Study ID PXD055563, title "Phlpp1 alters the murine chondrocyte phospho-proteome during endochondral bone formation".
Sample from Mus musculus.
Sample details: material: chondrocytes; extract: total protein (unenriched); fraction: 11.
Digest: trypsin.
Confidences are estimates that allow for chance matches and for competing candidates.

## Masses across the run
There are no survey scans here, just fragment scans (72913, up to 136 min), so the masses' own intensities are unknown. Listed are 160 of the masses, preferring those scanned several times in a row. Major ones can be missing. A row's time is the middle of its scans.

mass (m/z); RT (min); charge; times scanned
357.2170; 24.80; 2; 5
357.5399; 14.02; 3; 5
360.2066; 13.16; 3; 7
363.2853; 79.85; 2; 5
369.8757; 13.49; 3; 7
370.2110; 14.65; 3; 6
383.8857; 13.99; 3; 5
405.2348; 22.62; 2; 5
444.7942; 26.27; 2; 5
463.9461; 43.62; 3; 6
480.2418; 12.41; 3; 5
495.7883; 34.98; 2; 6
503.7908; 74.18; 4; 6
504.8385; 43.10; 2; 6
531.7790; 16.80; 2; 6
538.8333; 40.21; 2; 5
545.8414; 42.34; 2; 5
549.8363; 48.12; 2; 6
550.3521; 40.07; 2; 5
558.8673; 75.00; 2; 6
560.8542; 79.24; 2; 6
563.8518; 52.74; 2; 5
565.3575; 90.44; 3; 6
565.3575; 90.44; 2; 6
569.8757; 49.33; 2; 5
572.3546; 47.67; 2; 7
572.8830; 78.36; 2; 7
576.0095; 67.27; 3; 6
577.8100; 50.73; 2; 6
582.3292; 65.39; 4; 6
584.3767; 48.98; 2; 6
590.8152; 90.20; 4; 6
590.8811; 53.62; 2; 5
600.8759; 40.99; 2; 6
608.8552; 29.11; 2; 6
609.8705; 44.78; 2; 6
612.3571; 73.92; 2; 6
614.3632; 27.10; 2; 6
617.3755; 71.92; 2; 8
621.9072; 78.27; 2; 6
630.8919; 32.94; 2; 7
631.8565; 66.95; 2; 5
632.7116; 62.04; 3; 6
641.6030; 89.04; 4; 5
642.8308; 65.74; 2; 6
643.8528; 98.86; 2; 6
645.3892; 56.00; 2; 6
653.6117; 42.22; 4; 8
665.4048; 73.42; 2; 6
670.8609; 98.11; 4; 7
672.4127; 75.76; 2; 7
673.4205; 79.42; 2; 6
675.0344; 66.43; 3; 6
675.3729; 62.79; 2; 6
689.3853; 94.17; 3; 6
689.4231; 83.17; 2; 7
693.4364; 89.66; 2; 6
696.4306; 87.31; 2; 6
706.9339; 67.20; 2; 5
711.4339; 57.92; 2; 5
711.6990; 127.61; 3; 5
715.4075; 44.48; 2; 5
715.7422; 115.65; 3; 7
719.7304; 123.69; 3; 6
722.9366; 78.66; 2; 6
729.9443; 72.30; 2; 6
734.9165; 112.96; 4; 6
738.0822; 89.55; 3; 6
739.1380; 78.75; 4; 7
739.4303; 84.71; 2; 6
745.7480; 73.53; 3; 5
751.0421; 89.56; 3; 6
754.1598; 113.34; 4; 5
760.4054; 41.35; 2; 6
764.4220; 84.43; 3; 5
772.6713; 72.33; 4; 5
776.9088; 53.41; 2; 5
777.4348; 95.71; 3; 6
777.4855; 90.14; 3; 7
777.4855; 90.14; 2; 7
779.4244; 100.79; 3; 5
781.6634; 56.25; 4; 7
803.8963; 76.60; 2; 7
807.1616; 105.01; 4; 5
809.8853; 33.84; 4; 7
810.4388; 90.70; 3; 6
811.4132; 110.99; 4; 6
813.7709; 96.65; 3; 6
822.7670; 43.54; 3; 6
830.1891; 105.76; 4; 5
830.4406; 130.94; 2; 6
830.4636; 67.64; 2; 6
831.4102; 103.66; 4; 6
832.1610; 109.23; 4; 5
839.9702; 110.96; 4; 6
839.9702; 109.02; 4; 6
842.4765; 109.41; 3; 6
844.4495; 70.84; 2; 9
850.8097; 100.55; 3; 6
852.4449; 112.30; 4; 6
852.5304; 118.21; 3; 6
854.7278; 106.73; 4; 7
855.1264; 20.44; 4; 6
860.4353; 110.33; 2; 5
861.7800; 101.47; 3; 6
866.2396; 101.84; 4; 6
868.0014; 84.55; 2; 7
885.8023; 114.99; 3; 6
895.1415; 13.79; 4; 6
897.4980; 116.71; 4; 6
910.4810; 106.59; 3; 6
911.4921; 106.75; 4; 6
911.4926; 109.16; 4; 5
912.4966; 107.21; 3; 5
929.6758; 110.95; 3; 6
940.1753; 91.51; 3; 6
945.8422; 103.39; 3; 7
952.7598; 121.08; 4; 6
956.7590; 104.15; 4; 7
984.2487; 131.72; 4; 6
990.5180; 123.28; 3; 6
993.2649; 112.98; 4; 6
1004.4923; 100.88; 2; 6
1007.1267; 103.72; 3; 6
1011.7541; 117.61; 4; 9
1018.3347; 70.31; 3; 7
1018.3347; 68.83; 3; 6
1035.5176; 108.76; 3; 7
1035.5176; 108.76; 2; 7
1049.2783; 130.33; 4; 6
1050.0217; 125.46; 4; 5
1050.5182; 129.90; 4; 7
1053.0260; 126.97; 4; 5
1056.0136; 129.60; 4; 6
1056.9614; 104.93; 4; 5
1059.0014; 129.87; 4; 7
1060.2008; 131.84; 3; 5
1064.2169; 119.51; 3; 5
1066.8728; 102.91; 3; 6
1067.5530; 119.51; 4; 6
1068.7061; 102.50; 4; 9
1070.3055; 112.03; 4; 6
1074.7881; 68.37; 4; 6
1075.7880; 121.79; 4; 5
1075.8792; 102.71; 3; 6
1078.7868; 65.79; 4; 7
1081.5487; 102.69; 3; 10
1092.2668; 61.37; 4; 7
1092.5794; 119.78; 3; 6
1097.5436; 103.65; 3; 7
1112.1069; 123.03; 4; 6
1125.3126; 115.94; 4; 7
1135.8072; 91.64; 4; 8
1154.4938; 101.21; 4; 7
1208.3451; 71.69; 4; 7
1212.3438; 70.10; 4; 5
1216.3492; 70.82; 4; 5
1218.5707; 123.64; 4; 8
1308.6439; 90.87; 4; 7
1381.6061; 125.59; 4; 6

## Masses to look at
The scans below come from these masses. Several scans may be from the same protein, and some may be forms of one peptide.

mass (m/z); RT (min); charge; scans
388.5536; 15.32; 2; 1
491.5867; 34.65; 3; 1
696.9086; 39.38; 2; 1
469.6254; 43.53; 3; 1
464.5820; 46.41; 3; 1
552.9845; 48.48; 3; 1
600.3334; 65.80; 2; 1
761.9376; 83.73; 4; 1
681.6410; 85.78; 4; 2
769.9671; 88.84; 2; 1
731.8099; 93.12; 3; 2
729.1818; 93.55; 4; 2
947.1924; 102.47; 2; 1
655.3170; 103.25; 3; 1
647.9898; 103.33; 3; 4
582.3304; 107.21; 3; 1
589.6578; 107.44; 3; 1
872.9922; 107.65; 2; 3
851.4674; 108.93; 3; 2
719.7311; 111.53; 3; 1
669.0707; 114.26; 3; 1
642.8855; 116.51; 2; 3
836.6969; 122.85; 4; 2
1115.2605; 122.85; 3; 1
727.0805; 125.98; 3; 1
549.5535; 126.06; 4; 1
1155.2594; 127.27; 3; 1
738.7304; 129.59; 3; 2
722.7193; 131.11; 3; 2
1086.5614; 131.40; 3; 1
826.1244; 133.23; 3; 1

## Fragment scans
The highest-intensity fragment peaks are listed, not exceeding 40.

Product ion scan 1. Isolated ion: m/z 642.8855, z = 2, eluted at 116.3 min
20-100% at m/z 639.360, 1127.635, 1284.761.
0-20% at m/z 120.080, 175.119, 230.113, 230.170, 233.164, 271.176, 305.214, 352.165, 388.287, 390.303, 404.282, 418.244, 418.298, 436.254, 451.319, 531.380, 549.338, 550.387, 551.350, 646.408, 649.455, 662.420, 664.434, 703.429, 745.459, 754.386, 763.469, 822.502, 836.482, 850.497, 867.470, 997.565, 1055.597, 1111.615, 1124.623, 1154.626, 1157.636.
Identified fragments: 175.119 (y1), 639.360 (y5), 754.386 (y6), 867.470 (y7), 418.298 (b1), 531.380 (b2), 646.408 (b3), 703.429 (b4), 850.497 (b5), 997.565 (b6), 271.176 (y2-NH3), 418.244 (y3-NH3), 390.303 (a1), 822.502 (a5), 1284.761 (precursor), 352.165 (int GFF), 120.080 (Imm-F), 305.214 (tag ion)
Top candidate: [TMTpro]-LLDGFFIR
ID confidence: high

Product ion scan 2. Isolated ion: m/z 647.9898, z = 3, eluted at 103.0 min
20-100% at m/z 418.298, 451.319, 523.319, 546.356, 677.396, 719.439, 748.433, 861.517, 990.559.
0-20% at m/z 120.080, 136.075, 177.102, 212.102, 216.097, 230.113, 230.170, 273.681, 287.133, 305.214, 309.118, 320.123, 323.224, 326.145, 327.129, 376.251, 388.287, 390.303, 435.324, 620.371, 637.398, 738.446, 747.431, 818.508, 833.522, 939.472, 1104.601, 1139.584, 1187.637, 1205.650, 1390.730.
Identified fragments: 418.298 (b1), 546.356 (b2), 677.396 (b3), 748.433 (b4), 861.517 (b5), 990.559 (b6), 1104.601 (b7), 1205.650 (b8), 1390.730 (b10), 1187.637 (b8-H2O), 390.303 (a1), 833.522 (a5), 212.102 (int TQ-H2O), 216.097 (int NT), 230.113 (int TQ), 287.133 (int TQG), 320.123 (int GFD), 120.080 (Imm-F), 305.214 (tag ion)
Top candidate: [TMTpro]-LQMAIENTQGFDGVD
ID confidence: high

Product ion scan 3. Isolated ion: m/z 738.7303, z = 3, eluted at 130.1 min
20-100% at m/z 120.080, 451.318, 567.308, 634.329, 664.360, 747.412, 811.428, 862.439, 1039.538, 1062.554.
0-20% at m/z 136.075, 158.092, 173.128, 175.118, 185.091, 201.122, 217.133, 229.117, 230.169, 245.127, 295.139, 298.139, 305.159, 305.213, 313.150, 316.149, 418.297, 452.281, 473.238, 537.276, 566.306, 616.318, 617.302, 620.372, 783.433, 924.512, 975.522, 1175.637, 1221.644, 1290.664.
Identified fragments: 175.118 (y1), 537.276 (y4), 634.329 (y5), 747.412 (y6), 862.439 (y7), 975.522 (y8), 1062.554 (y9), 1175.637 (y10), 1290.664 (y11), 452.281 (b1), 567.308 (b2), 664.360 (b3), 811.428 (b4), 924.512 (b5), 1039.538 (b6), 158.092 (y1-NH3), 305.159 (y2-NH3), 616.318 (y5-H2O), 617.302 (y5-NH3), 1221.644 (b8-H2O), 783.433 (a4), 173.128 (int LS-CO), 185.091 (int PS), 201.122 (int LS), 217.133 (int PF-CO), 229.117 (int LD), 245.127 (int PF), 295.139 (int PSQ-H2O), 298.139 (int DLS-H2O), 313.150 (int PSQ), 316.149 (int DLS), 473.238 (int DPFL), 120.080 (Imm-F), 305.213 (tag ion)
Top candidate: [TMTpro]-FDPFLDLSLDIPSQFR
ID confidence: high

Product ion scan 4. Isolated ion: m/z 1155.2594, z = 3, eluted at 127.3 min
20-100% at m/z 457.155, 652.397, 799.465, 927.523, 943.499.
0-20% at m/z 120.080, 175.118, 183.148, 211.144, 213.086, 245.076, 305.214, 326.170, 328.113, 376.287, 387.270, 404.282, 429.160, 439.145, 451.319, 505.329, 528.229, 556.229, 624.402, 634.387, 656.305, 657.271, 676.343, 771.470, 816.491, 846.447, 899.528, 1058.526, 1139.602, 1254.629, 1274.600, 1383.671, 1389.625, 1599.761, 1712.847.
Identified fragments: 175.118 (y1), 387.270 (y3), 676.343 (y5), 846.447 (y7), 943.499 (y8), 1058.526 (y9), 1274.600 (y11), 1389.625 (y12), 1599.761 (y14), 1712.847 (y15), 404.282 (b1), 505.329 (b2), 652.397 (b3), 799.465 (b4), 927.523 (b5), 1139.602 (b7), 1254.629 (b8), 1383.671 (b9), 634.387 (b3-H2O), 376.287 (a1), 624.402 (a3), 771.470 (a4), 899.528 (a5), 183.148 (int LP-CO), 211.144 (int LP), 213.086 (int PD), 245.076 (int DE), 326.170 (int PLD), 328.113 (int PDD), 429.160 (int SEDP), 457.155 (int PDDE), 656.305 (int PGLC[Carbamidomethyl]EV), 657.271 (int PLDSED), 120.080 (Imm-F), 305.214 (tag ion)
Top candidate: [TMTpro]-VTFFQPDDEVVGILPLDSEDPGLC[Carbamidomethyl]EVIR
ID confidence: high

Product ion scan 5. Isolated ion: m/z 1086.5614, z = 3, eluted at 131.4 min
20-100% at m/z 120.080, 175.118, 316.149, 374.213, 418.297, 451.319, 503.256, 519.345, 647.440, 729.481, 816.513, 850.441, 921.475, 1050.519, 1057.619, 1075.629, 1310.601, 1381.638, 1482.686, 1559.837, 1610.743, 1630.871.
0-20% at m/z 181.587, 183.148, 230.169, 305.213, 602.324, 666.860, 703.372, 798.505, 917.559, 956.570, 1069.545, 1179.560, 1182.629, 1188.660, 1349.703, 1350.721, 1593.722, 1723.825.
Identified fragments: 175.118 (y1), 374.213 (y4), 503.256 (y5), 602.324 (y6), 703.372 (y7), 850.441 (y8), 921.475 (y9), 1050.519 (y10), 1179.560 (y11), 1310.601 (y12), 1381.638 (y13), 1482.686 (y14), 1610.743 (y15), 1723.825 (y16), 418.297 (b1), 519.345 (b2), 729.481 (b4), 816.513 (b5), 917.559 (b6), 1075.629 (b8), 1350.721 (b11), 1593.722 (y15-NH3), 798.505 (b5-H2O), 956.570 (b7-H2O), 1057.619 (b8-H2O), 1188.660 (b9-H2O), 120.080 (Imm-F), 305.213 (tag ion)
Top candidate: [TMTpro]-ITPLSTGTMSGLAIQTAMEEAFTVEAGAR
ID confidence: high

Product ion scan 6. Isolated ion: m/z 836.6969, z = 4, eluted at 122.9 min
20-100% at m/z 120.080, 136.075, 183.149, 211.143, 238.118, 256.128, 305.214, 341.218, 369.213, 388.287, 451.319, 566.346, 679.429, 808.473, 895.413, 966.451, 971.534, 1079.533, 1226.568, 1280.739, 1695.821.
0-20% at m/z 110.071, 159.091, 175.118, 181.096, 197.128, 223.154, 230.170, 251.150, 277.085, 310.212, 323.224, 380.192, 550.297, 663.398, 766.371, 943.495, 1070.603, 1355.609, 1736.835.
Identified fragments: 451.319 (y1), 566.346 (y2), 679.429 (y3), 808.473 (y4), 971.534 (y5), 1070.603 (y6), 1280.739 (y8), 251.150 (b2), 380.192 (b3), 550.297 (b5), 766.371 (b7), 895.413 (b8), 966.451 (b9), 1079.533 (b10), 1226.568 (b11), 1355.609 (b12), 1695.821 (b15), 223.154 (a2), 183.149 (int LP-CO), 211.143 (int LP), 238.118 (int PTG-H2O), 256.128 (int PTG), 277.085 (int M[Oxidation]E), 310.212 (int PIV), 341.218 (int LNL), 369.213 (int LPTG), 110.071 (Imm-H), 136.075 (Imm-Y), 305.214 (tag ion)
Top candidate: HLEGLSEEAIM[Oxidation]ELNLPTGIPIVYELDK[TMTpro]
ID confidence: high

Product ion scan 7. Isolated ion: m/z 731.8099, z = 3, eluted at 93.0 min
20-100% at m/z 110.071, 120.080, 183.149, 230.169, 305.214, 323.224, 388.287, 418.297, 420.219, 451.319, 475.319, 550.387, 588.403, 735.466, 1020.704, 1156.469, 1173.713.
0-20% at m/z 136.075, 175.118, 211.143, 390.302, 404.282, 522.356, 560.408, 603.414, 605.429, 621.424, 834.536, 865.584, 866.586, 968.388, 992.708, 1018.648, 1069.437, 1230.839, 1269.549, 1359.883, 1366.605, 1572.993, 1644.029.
Identified fragments: 451.319 (y1), 550.387 (y2), 621.424 (y3), 735.466 (y4), 834.536 (y5), 1173.713 (y8), 418.297 (b1), 475.319 (b2), 588.403 (b3), 1020.704 (b4), 1230.839 (b6), 1359.883 (b7), 1572.993 (b9), 1644.029 (b10), 603.414 (y3-H2O), 390.302 (a1), 560.408 (a3), 992.708 (a4), 183.149 (int PL-CO), 211.143 (int PL), 305.214 (tag ion)
Top candidate: [TMTpro]-LGLK[TMTpro]PLEVNAVK[TMTpro]
ID confidence: high

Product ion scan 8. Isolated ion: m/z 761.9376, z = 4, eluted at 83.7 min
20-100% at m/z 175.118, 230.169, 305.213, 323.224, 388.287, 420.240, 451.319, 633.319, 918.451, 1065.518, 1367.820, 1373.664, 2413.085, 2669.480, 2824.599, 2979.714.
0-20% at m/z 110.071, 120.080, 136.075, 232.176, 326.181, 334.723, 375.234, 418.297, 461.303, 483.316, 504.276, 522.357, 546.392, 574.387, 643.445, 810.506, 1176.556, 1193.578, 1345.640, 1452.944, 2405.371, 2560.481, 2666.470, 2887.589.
Identified fragments: 175.118 (y1), 375.234 (y3), 504.276 (y4), 633.319 (y5), 918.451 (y8), 1065.518 (y9), 1193.578 (y10), 420.240 (b1), 483.316 (b3++), 1176.556 (y10-NH3), 1373.664 (y12-CH4SO), 643.445 (int LK[TMTpro]P), 120.080 (Imm-F), 305.213 (tag ion)
Top candidate: [TMTpro]-N[Deamidated]LK[TMTpro]PIK[TMTpro]PM[Oxidation]QFLGDEETVR
ID confidence: low
Also possible: [TMTpro]-N[Deamidated]LK[TMTpro]PIK[TMTpro]P[Oxidation]MQFLGDEETVR [very low]; [TMTpro]-N[Deamidated]LK[TMTpro]P[Oxidation]IK[TMTpro]PMQFLGDEETVR [very low]
The fragments leave the site open.

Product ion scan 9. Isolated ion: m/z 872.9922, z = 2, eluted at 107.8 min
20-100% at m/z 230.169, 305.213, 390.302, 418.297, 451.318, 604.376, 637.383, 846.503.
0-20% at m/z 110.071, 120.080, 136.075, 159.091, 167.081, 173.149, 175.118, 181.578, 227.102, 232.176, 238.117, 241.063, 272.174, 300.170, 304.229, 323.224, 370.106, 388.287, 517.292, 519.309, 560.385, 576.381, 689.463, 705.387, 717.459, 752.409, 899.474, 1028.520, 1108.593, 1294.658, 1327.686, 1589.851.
Identified fragments: 451.318 (y1), 637.383 (y3), 752.409 (y4), 899.474 (y5), 1028.520 (y6), 1327.686 (y8), 418.297 (b1), 604.376 (b2), 717.459 (b3), 846.503 (b4), 1108.593 (b6), 1294.658 (b8), 390.302 (a1), 576.381 (a2), 689.463 (a3), 272.174 (int WI-CO), 300.170 (int WI), 120.080 (Imm-F), 159.091 (Imm-W), 305.213 (tag ion)
Top candidate: [TMTpro]-LWIEFDGEK[TMTpro]
ID confidence: high

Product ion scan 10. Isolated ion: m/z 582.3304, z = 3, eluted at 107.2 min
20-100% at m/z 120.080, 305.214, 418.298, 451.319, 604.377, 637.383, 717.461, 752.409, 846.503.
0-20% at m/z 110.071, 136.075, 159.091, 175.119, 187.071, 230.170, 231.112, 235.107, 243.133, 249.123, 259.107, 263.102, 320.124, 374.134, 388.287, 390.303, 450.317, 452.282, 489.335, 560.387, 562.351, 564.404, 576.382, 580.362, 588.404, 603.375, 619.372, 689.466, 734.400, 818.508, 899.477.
The same neutral mass as scan 9, in a different charge state. The peaks in common include scan 9's b1, b2, b3, b4, y1, y3, y4 and y5.
Identified fragments: 451.319 (y1), 580.362 (y2), 637.383 (y3), 752.409 (y4), 899.477 (y5), 418.298 (b1), 604.377 (b2), 717.461 (b3), 846.503 (b4), 562.351 (y2-H2O), 619.372 (y3-H2O), 734.400 (y4-H2O), 390.303 (a1), 576.382 (a2), 689.466 (a3), 818.508 (a4), 187.071 (int GE), 235.107 (int FD-CO), 243.133 (int IE), 263.102 (int FD), 320.124 (int FDG), 120.080 (Imm-F), 159.091 (Imm-W), 305.214 (tag ion)
Top candidate: [TMTpro]-LWIEFDGEK[TMTpro]
ID confidence: high

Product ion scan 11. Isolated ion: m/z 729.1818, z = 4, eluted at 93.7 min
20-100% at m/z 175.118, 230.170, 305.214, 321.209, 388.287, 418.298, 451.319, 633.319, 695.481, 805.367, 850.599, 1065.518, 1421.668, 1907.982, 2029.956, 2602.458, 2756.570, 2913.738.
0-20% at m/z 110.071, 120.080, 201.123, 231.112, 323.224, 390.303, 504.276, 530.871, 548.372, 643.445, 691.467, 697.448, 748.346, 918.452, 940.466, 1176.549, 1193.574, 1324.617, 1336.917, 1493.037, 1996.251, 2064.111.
Identified fragments: 175.118 (y1), 504.276 (y4), 633.319 (y5), 748.346 (y6), 805.367 (y7), 918.452 (y8), 1065.518 (y9), 1193.574 (y10), 1324.617 (y11), 1421.668 (y12), 2064.111 (y15), 418.298 (b1), 850.599 (b2), 530.871 (b4++), 1493.037 (b5), 1996.251 (b9), 1176.549 (y10-NH3), 390.303 (a1), 201.123 (int TV), 643.445 (int K[TMTpro]PI), 120.080 (Imm-F), 305.214 (tag ion)
Top candidate: [TMTpro]-LK[TMTpro]PIK[TMTpro]PMQFLGDEETVR
ID confidence: high

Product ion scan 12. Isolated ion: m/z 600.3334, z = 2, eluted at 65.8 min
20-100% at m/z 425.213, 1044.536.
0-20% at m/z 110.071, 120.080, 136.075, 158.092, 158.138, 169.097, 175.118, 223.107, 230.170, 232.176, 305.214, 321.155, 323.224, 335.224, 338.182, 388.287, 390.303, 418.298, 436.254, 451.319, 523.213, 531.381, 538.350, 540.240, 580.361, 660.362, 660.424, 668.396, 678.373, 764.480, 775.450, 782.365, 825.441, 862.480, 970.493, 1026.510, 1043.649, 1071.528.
Identified fragments: 175.118 (y1), 338.182 (y2), 425.213 (y3), 540.240 (y4), 782.365 (y6), 418.298 (b1), 531.381 (b2), 660.424 (b3), 775.450 (b4), 862.480 (b5), 158.092 (y1-NH3), 321.155 (y2-NH3), 523.213 (y4-NH3), 390.303 (a1), 136.075 (Imm-Y), 305.214 (tag ion)
Top candidate: [TMTpro]-ILEDSYR
ID confidence: high

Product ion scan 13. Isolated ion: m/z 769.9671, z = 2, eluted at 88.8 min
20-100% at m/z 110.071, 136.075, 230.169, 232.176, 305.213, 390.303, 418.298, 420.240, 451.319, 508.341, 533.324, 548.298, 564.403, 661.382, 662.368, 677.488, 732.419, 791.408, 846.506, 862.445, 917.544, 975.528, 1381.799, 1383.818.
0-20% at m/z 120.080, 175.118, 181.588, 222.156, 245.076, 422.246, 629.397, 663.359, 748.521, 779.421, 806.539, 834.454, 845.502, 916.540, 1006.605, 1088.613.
Identified fragments: 451.319 (y1), 564.403 (y2), 677.488 (y3), 748.521 (y4), 1006.605 (y6), 418.298 (b1), 533.324 (b2), 662.368 (b3), 791.408 (b4), 862.445 (b5), 975.528 (b6), 1088.613 (b7), 390.303 (a1), 834.454 (a5), 245.076 (int DE), 305.213 (tag ion)
Top candidate: [TMTpro]-LDEEALLK[TMTpro]
ID confidence: high
Looks chimeric with: [TMTpro]-DQLALAIGK[TMTpro], charge 2, m/z 768.98; its peaks: 508.341 (y2), 548.298 (b2), 661.382 (b3), 732.419 (b4), 845.502 (b5), 916.540 (b6)

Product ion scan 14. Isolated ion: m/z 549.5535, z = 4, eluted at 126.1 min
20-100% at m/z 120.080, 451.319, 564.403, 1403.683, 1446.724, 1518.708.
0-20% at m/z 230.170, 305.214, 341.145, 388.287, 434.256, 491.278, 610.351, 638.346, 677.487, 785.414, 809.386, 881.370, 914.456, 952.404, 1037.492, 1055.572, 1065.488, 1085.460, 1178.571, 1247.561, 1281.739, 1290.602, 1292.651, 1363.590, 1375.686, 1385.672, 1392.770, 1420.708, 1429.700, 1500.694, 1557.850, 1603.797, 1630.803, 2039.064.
Identified fragments: 451.319 (y1), 564.403 (y2), 677.487 (y3), 1557.850 (y10), 434.256 (b1), 491.278 (b2), 638.346 (b3), 785.414 (b4), 952.404 (b5), 1065.488 (b6), 1178.571 (b7), 1403.683 (b9), 1518.708 (b10), 1392.770 (y9-H2O), 1385.672 (b9-H2O), 1500.694 (b10-H2O), 610.351 (a3), 1037.492 (a6), 1375.686 (a9), 341.145 (int PQD), 120.080 (Imm-F), 305.214 (tag ion)
Top candidate: [TMTpro]-EGFFELIPQDLIK[TMTpro] with a calcium ion in place of two protons (+37.947 Da) (unlocalised)
ID confidence: fairly high

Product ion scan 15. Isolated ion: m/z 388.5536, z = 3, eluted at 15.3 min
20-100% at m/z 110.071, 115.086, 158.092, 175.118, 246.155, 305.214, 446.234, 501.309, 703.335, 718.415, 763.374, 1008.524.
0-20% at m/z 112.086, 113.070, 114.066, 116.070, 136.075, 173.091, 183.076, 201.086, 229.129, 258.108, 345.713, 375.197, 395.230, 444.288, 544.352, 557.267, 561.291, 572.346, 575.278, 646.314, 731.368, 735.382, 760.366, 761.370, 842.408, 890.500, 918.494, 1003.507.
Identified fragments: 175.118 (y1), 246.155 (y2), 375.197 (y3), 446.234 (y4), 575.278 (y5), 646.314 (y6), 703.335 (y7), 718.415 (b4), 395.230 (b5++), 918.494 (b6), 158.092 (y1-NH3), 229.129 (y2-NH3), 557.267 (y5-H2O), 501.309 (b2-NH3), 572.346 (b3-NH3), 890.500 (a6), 173.091 (int AE-CO), 183.076 (int AE-H2O), 201.086 (int AE), 258.108 (int GAE), 112.086 (Imm-R-NH3), 305.214 (tag ion)
Top candidate: [TMTpro]-RGAEAEAR
ID confidence: high

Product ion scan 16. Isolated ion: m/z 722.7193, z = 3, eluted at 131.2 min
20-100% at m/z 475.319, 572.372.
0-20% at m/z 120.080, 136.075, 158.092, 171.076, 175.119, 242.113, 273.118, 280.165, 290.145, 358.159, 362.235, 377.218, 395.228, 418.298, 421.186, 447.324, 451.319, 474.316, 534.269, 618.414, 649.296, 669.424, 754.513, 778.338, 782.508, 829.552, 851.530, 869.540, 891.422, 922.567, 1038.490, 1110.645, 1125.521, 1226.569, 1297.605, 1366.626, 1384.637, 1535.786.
Identified fragments: no assignments
Top candidate: no confident match

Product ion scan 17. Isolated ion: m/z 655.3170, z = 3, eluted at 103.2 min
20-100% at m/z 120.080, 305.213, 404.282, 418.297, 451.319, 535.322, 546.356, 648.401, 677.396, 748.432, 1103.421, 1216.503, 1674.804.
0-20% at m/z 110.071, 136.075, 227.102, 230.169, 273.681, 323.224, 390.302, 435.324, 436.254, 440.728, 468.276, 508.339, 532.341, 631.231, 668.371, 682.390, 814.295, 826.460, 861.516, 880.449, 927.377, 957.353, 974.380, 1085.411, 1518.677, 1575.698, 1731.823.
Against scan 2, the neutral mass is about 21.98 Da heavier. Shared peaks include scan 2's b1, b2, b3, b4 and b5.
Identified fragments: 631.231 (y6), 974.380 (y9), 1103.421 (y10), 1216.503 (y11), 418.297 (b1), 546.356 (b2), 677.396 (b3), 748.432 (b4), 861.516 (b5), 1674.804 (b12), 1731.823 (b13), 957.353 (y9-NH3), 1085.411 (y10-H2O), 390.302 (a1), 120.080 (Imm-F), 305.213 (tag ion)
Top candidate: [TMTpro]-LQMAIENTQGFDGVD + a sodium ion in place of a proton (+21.982 Da) (site open)
ID confidence: fairly high

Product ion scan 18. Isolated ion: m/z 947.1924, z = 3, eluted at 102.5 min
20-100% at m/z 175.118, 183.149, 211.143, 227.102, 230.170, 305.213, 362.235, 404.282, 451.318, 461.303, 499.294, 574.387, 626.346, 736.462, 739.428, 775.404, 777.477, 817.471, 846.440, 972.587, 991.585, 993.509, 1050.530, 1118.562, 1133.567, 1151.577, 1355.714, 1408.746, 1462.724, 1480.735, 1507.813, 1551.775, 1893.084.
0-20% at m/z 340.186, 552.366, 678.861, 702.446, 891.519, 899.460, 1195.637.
Identified fragments: 175.118 (y1), 736.462 (y3), 1195.637 (y7), 1408.746 (y9), 1507.813 (y10), 362.235 (b1), 461.303 (b2), 574.387 (b3), 702.446 (b4), 817.471 (b5), 1118.562 (b8), 305.213 (tag ion)
Top candidate: [TMTpro]-GVLQDGEDVLVNVNMVDK[TMTpro]ER with an M+2 precursor
ID confidence: fairly high

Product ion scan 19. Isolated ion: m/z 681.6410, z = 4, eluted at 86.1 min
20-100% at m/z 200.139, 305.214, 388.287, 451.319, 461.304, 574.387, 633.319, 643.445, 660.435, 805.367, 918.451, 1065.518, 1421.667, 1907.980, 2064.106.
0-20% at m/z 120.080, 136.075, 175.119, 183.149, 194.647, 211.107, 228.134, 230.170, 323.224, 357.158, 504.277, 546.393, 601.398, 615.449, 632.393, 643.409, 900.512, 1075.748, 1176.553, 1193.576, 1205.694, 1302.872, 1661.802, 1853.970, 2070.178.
Relative to scan 11, the neutral mass is about 190.16 Da lighter. Recurring here: that scan's y4, y5, y7, y8, y9, y10, y12 and y15. Shifted by that mass: scan 11's b1 to 228.134 (b2 here), b2 to 660.435 (b3 here), b5 to 1302.872 (b6 here).
Identified fragments: 175.119 (y1), 504.277 (y4), 633.319 (y5), 805.367 (y7), 918.451 (y8), 1065.518 (y9), 1193.576 (y10), 1421.667 (y12), 1853.970 (y13), 2064.106 (y15), 228.134 (b2), 660.435 (b3), 1302.872 (b6), 1176.553 (y10-NH3), 211.107 (b2-NH3), 643.409 (b3-NH3), 200.139 (a2), 357.158 (int PMQ), 546.393 (int LK[TMTpro]), 643.445 (int LK[TMTpro]P), 1075.748 (int K[TMTpro]PIK[TMTpro]), 120.080 (Imm-F), 305.214 (tag ion)
Top candidate: NLK[TMTpro]PIK[TMTpro]PMQFLGDEETVR
ID confidence: high

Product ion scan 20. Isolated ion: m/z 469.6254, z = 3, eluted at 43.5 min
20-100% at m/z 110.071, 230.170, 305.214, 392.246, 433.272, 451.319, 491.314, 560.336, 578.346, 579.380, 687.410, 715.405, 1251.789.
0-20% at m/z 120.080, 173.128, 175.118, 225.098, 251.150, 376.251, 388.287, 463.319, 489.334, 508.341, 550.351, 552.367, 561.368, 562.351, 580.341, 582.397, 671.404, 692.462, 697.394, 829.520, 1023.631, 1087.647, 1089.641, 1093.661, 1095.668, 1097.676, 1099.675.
Identified fragments: 451.319 (y1), 579.380 (y2), 692.462 (y3), 829.520 (y4), 491.314 (b2), 578.346 (b3), 715.405 (b4), 561.368 (y2-H2O), 562.351 (y2-NH3), 560.336 (b3-H2O), 697.394 (b4-H2O), 463.319 (a2), 550.351 (a3), 687.410 (a4), 225.098 (int SH), 251.150 (int HL), 110.071 (Imm-H), 305.214 (tag ion)
Top candidate: [TMTpro]-VSSHLQK[TMTpro]
ID confidence: high

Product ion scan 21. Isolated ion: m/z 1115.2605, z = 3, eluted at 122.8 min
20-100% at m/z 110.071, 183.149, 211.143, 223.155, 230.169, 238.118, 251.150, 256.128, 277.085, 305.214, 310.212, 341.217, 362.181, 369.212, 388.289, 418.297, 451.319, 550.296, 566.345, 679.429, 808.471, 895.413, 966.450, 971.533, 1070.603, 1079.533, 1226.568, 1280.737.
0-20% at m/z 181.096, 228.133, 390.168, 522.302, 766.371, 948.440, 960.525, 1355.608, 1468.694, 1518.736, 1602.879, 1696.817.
Same neutral mass as scan 6, at another charge and at about the same time. The peaks in common include scan 6's b12, y1, y2, y3, y4, y5, y6 and y8.
Identified fragments: 451.319 (y1), 566.345 (y2), 679.429 (y3), 808.471 (y4), 971.533 (y5), 1070.603 (y6), 1280.737 (y8), 251.150 (b2), 550.296 (b5), 766.371 (b7), 895.413 (b8), 966.450 (b9), 1079.533 (b10), 1226.568 (b11), 1355.608 (b12), 1468.694 (b13), 362.181 (b3-H2O), 948.440 (b9-H2O), 1518.736 (b14-CH4SO), 223.155 (a2), 522.302 (a5), 183.149 (int LP-CO), 211.143 (int LP), 228.133 (int LN), 238.118 (int PTG-H2O), 256.128 (int PTG), 277.085 (int M[Oxidation]E), 310.212 (int PIV), 341.217 (int LNL), 369.212 (int LPTG), 390.168 (int IM[Oxidation]E), 110.071 (Imm-H), 305.214 (tag ion)
Top candidate: HLEGLSEEAIM[Oxidation]ELNLPTGIPIVYELDK[TMTpro]
ID confidence: high

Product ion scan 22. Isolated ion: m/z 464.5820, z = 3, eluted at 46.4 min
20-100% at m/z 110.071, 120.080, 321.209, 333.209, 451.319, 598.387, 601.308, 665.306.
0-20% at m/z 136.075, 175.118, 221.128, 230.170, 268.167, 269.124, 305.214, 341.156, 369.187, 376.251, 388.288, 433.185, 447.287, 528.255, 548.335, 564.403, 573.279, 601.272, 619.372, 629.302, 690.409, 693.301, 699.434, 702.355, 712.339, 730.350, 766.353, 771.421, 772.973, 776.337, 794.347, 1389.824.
Identified fragments: 451.319 (y1), 598.387 (y2), 699.434 (y3), 433.185 (b3), 693.301 (b5), 794.347 (b6), 369.187 (b3-CH4SO), 629.302 (b5-CH4SO), 730.350 (b6-CH4SO), 776.337 (b6-H2O), 665.306 (a5), 766.353 (a6), 120.080 (Imm-F), 136.075 (Imm-Y), 305.214 (tag ion)
Top candidate: M[Oxidation]ERPYTFK[TMTpro]
ID confidence: high

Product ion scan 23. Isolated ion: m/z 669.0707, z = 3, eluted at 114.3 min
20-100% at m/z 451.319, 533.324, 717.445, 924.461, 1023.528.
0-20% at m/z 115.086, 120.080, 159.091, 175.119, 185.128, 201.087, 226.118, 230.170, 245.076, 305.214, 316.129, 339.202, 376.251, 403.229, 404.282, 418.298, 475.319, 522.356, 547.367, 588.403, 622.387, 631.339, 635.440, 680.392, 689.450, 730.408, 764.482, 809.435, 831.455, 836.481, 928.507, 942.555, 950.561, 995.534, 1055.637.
Identified fragments: 451.319 (y1), 522.356 (y2), 635.440 (y3), 764.482 (y4), 950.561 (y5), 404.282 (b1), 475.319 (b2), 588.403 (b3), 717.445 (b4), 942.555 (b6), 1055.637 (b7), 689.450 (a4), 339.202 (int PQL), 159.091 (Imm-W), 305.214 (tag ion)
Top candidate: [TMTpro]-VALEPQLWELAK[TMTpro]
ID confidence: high
Looks chimeric with: [TMTpro]-AVFVDLEPTVIDEVR, charge 3, m/z 669.38; its peaks: 175.119 (y1), 403.229 (y3), 622.387 (b3), 631.339 (y5), 730.408 (y6), 831.455 (y7), 836.481 (b5), 928.507 (y8)

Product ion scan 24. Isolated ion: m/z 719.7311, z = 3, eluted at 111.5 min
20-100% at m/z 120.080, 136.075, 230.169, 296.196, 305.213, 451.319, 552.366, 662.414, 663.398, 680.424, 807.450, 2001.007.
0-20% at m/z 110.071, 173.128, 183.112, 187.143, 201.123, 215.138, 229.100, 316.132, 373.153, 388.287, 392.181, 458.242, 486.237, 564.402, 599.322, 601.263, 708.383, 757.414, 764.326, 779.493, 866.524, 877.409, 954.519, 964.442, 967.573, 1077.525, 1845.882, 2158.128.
Identified fragments: 451.319 (y1), 552.366 (y2), 680.424 (y3), 779.493 (y4), 866.524 (y5), 967.573 (y6), 201.123 (b2), 964.442 (b9), 1077.525 (b10), 662.414 (y3-H2O), 663.398 (y3-NH3), 183.112 (b2-H2O), 296.196 (b3-H2O), 173.128 (a2), 187.143 (int TL-CO), 215.138 (int TL), 229.100 (int PM), 316.132 (int PMS), 373.153 (int PMSG), 392.181 (int LYD), 486.237 (int PMSGI), 599.322 (int PMSGIL), 136.075 (Imm-Y), 305.213 (tag ion)
Top candidate: VTLYDPMSGILTSVQTK[TMTpro]
ID confidence: high

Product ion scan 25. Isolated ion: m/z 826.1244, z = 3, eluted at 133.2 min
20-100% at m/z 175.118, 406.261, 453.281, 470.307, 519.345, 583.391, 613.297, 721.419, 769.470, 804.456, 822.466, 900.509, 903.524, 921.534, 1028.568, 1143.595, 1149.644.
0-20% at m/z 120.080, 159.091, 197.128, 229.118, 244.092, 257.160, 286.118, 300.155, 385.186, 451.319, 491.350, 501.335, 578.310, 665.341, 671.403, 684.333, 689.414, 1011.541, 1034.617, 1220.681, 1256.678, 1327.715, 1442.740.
Identified fragments: 175.118 (y1), 470.307 (y4), 583.391 (y5), 769.470 (y6), 900.509 (y7), 1028.568 (y8), 1143.595 (y9), 1256.678 (y10), 1327.715 (y11), 1442.740 (y12), 406.261 (b1), 519.345 (b2), 721.419 (b3), 822.466 (b4), 921.534 (b5), 1034.617 (b6), 1149.644 (b7), 1220.681 (b8), 257.160 (y2-NH3), 453.281 (y4-NH3), 1011.541 (y8-NH3), 501.335 (b2-H2O), 804.456 (b4-H2O), 903.524 (b5-H2O), 491.350 (a2), 197.128 (int PV), 229.118 (int LD), 244.092 (int DQ), 300.155 (int LDA), 159.091 (Imm-W)
Top candidate: [TMTpro]-TLW[Oxidation]TVLDAIDQMWLPVVR
ID confidence: fairly high

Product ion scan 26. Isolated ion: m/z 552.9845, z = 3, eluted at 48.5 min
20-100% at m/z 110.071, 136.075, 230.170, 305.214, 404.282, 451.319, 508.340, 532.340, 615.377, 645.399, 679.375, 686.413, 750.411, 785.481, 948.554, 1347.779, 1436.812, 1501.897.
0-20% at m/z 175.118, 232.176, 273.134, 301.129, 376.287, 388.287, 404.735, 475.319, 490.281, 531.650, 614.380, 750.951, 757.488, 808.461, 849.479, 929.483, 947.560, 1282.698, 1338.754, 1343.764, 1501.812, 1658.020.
Identified fragments: 451.319 (y1), 508.340 (y2), 645.399 (y3), 808.461 (y4), 404.735 (y4++), 404.282 (b1), 475.319 (b2), 532.340 (b3), 679.375 (b4), 750.411 (b5), 849.479 (b6), 615.377 (b4-CH4SO), 686.413 (b5-CH4SO), 785.481 (b6-CH4SO), 376.287 (a1), 531.650 (precursor-CH4SO+++), 273.134 (int YH-CO), 301.129 (int YH), 110.071 (Imm-H), 136.075 (Imm-Y), 305.214 (tag ion)
Top candidate: [TMTpro]-VAGM[Oxidation]AVYHGK[TMTpro]
ID confidence: high

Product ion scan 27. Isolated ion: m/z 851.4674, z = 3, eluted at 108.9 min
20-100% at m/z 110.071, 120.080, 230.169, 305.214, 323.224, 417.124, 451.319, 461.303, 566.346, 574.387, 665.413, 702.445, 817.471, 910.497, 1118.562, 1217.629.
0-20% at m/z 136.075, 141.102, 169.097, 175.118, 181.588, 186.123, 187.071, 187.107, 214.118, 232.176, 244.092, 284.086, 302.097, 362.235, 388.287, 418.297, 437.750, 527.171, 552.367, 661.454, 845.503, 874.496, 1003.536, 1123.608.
Identified fragments: 451.319 (y1), 566.346 (y2), 665.413 (y3), 910.497 (y5), 1123.608 (y7), 362.235 (b1), 461.303 (b2), 574.387 (b3), 702.445 (b4), 817.471 (b5), 874.496 (b6), 1003.536 (b7), 1118.562 (b8), 1217.629 (b9), 186.123 (int VN-CO), 187.071 (int GE), 214.118 (int VN), 244.092 (int QD), 284.086 (int DGE-H2O), 302.097 (int DGE), 417.124 (int DGED), 305.214 (tag ion)
Top candidate: [TMTpro]-GVLQDGEDVLVNVNMVDK[TMTpro]
ID confidence: high

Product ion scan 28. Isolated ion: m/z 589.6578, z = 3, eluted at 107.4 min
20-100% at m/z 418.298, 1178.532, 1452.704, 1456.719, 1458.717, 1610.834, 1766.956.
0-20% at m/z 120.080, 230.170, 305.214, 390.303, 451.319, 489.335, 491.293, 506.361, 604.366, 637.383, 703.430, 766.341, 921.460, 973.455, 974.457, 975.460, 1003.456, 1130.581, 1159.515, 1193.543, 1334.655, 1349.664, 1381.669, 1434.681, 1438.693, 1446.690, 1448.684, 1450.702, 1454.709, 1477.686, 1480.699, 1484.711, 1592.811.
Identified fragments: 451.319 (y1), 637.383 (y3), 921.460 (y5), 1349.664 (y8), 418.298 (b1), 1130.581 (b6), 390.303 (a1), 1766.956 (precursor), 120.080 (Imm-F), 305.214 (tag ion)
Top candidate: [TMTpro]-LWIEFDGEK[TMTpro] + a sodium ion in place of a proton (+21.982 Da) (site open)
ID confidence: low

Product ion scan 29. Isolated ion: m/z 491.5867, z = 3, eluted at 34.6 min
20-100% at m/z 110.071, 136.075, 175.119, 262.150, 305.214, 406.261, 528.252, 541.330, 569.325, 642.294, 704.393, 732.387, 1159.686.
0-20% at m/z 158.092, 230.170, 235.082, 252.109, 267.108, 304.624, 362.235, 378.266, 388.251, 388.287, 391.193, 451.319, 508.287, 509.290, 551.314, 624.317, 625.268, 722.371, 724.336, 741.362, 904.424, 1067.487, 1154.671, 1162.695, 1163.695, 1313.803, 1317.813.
Identified fragments: 175.119 (y1), 262.150 (y2), 391.193 (y3), 528.252 (y4), 642.294 (y5), 741.362 (y6), 904.424 (y7), 1067.487 (y8), 406.261 (b1), 569.325 (b2), 732.387 (b3), 158.092 (y1-NH3), 625.268 (y5-NH3), 724.336 (y6-NH3), 551.314 (b2-H2O), 378.266 (a1), 541.330 (a2), 704.393 (a3), 252.109 (int NH), 267.108 (int HE), 110.071 (Imm-H), 136.075 (Imm-Y), 305.214 (tag ion)
Top candidate: [TMTpro]-TYYVNHESR
ID confidence: high

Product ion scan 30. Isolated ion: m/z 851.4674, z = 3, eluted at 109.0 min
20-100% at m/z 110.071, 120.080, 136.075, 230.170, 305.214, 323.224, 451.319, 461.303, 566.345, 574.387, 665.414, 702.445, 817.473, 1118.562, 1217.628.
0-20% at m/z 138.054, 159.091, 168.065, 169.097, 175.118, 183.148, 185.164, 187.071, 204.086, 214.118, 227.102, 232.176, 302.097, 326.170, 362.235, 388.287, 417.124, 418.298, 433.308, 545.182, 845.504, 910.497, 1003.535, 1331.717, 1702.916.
The same precursor as scan 27 and at about the same time. Shared peaks include that scan's b5, b7, b8, b9, y1, y2, y3 and y5.
Identified fragments: 451.319 (y1), 566.345 (y2), 665.414 (y3), 910.497 (y5), 362.235 (b1), 461.303 (b2), 574.387 (b3), 702.445 (b4), 817.473 (b5), 1003.535 (b7), 1118.562 (b8), 1217.628 (b9), 433.308 (a2), 187.071 (int GE), 214.118 (int VN), 302.097 (int DGE), 417.124 (int DGED), 305.214 (tag ion)
Top candidate: [TMTpro]-GVLQDGEDVLVNVNMVDK[TMTpro]
ID confidence: high

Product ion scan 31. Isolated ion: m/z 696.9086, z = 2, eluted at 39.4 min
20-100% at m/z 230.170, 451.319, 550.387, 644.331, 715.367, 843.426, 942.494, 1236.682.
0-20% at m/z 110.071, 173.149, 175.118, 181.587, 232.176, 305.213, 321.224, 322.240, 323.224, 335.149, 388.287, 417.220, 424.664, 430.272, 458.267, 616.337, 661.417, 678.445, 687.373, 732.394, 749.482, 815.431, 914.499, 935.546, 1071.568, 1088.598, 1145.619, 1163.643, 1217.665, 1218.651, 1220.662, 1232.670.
Identified fragments: 451.319 (y1), 550.387 (y2), 678.445 (y3), 749.482 (y4), 935.546 (y6), 458.267 (b1), 644.331 (b3), 715.367 (b4), 843.426 (b5), 942.494 (b6), 661.417 (y3-NH3), 430.272 (a1), 616.337 (a3), 687.373 (a4), 815.431 (a5), 914.499 (a6), 110.071 (Imm-H), 305.213 (tag ion)
Top candidate: [TMTpro]-H[Oxidation]GEAQVK[TMTpro]
ID confidence: fairly high

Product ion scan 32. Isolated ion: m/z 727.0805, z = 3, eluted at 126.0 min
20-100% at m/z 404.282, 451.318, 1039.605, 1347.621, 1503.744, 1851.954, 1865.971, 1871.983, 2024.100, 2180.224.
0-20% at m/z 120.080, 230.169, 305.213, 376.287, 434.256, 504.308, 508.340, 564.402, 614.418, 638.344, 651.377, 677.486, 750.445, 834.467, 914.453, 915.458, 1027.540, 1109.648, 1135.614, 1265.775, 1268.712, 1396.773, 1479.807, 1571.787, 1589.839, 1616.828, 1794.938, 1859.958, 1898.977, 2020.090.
Compared with scan 14, the neutral mass is about 15.97 Da lighter. Recurring here: that scan's b1, b3, y1, y2 and y3.
Identified fragments: 451.318 (y1), 564.402 (y2), 677.486 (y3), 1039.605 (y6), 1265.775 (y8), 434.256 (b1), 638.344 (b3), 914.453 (b5), 1027.540 (b6), 120.080 (Imm-F), 305.213 (tag ion)
Top candidate: [TMTpro]-EGFFELIPQDLIK[TMTpro] with a sodium ion in place of a proton (+21.982 Da); the site is not settled
ID confidence: fairly high

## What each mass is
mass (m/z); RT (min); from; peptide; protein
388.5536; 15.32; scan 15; [TMTpro]-RGAEAEAR; Sart1
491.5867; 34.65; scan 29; [TMTpro]-TYYVNHESR; Nedd4
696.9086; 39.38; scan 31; [TMTpro]-H[Oxidation]GEAQVK[TMTpro]; Pgam1
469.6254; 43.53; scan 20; [TMTpro]-VSSHLQK[TMTpro]; Matn3 (or a close relative)
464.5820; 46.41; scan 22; M[Oxidation]ERPYTFK[TMTpro]; Nedd4 (or a close relative)
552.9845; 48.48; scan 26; [TMTpro]-VAGM[Oxidation]AVYHGK[TMTpro]; Nedd4
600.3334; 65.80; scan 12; [TMTpro]-ILEDSYR; Nedd4
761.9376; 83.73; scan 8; [TMTpro]-N[Deamidated]LK[TMTpro]PIK[TMTpro]PM[Oxidation]QFLGDEETVR (site uncertain); Pgam1
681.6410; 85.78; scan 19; NLK[TMTpro]PIK[TMTpro]PMQFLGDEETVR; Pgam1
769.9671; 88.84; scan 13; [TMTpro]-LDEEALLK[TMTpro]; Sart1
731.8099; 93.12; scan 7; [TMTpro]-LGLK[TMTpro]PLEVNAVK[TMTpro]; Sart1
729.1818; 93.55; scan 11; [TMTpro]-LK[TMTpro]PIK[TMTpro]PMQFLGDEETVR; Pgam1
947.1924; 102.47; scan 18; [TMTpro]-GVLQDGEDVLVNVNMVDK[TMTpro]ER with an M+2 precursor; Sart1
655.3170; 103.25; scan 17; [TMTpro]-LQMAIENTQGFDGVD with a sodium ion in place of a proton (+21.982 Da) (unlocalised); Nedd4
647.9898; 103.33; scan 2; [TMTpro]-LQMAIENTQGFDGVD; Nedd4
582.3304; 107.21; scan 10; [TMTpro]-LWIEFDGEK[TMTpro]; Nedd4
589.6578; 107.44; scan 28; [TMTpro]-LWIEFDGEK[TMTpro] plus a sodium ion in place of a proton (+21.982 Da), site not determined (only a guess); Nedd4, if the peptide is right
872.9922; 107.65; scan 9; [TMTpro]-LWIEFDGEK[TMTpro]; Nedd4
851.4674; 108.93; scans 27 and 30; [TMTpro]-GVLQDGEDVLVNVNMVDK[TMTpro]; Sart1
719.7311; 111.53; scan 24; VTLYDPMSGILTSVQTK[TMTpro]; Nedd4
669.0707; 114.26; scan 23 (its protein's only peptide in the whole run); [TMTpro]-VALEPQLWELAK[TMTpro]; Lpcat4 (rests on one peptide)
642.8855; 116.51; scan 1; [TMTpro]-LLDGFFIR; Nedd4 (or a close relative)
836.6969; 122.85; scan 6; HLEGLSEEAIM[Oxidation]ELNLPTGIPIVYELDK[TMTpro]; Pgam1
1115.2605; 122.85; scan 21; HLEGLSEEAIM[Oxidation]ELNLPTGIPIVYELDK[TMTpro]; Pgam1
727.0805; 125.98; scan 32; [TMTpro]-EGFFELIPQDLIK[TMTpro] with a sodium ion in place of a proton (+21.982 Da); the site is not settled; Nedd4
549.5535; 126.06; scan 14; [TMTpro]-EGFFELIPQDLIK[TMTpro] + a calcium ion in place of two protons (+37.947 Da) (site open); Nedd4
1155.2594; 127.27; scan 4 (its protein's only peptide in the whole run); [TMTpro]-VTFFQPDDEVVGILPLDSEDPGLC[Carbamidomethyl]EVIR; Cryzl1 (rests on one peptide)
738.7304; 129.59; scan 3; [TMTpro]-FDPFLDLSLDIPSQFR; Usp3
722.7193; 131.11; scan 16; not assigned; -
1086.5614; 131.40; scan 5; [TMTpro]-ITPLSTGTMSGLAIQTAMEEAFTVEAGAR; Matn3
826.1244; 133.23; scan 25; [TMTpro]-TLW[Oxidation]TVLDAIDQMWLPVVR; Pgam1

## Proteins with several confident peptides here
- Scans 1, 2, 9, 10, 12, 14, 17, 22, 24, 26, 29 and 32: 9 peptides of E3 ubiquitin-protein ligase NEDD4 (Nedd4, P46935). These scans cover residues 105-121, 179-186, 265-273, 539-545, 560-568, 628-645, 741-753 and 873-887 of its 887 residues. 2 of the peptides could also come from a close relative. Scan 28 may belong here too.
- Scans 5 and 20: 2 peptides of Matrilin-3 (Matn3, O35701). These scans cover residues 148-176 and 453-459 of its 481 residues. 1 of the peptides could also come from a close relative.
- Scans 6, 8, 11, 19, 21, 25 and 31: 5 peptides of Phosphoglycerate mutase 1 (Pgam1, Q9DBJ1). These scans cover residues 66-83, 107-113 and 196-240 of its 254 residues.
- Scans 7, 13, 15, 18, 27 and 30: 5 peptides of U4/U6.U5 tri-snRNP-associated protein 1 (Sart1, Q9Z315). These scans cover residues 68-75, 130-141, 280-299 and 756-763 of its 806 residues.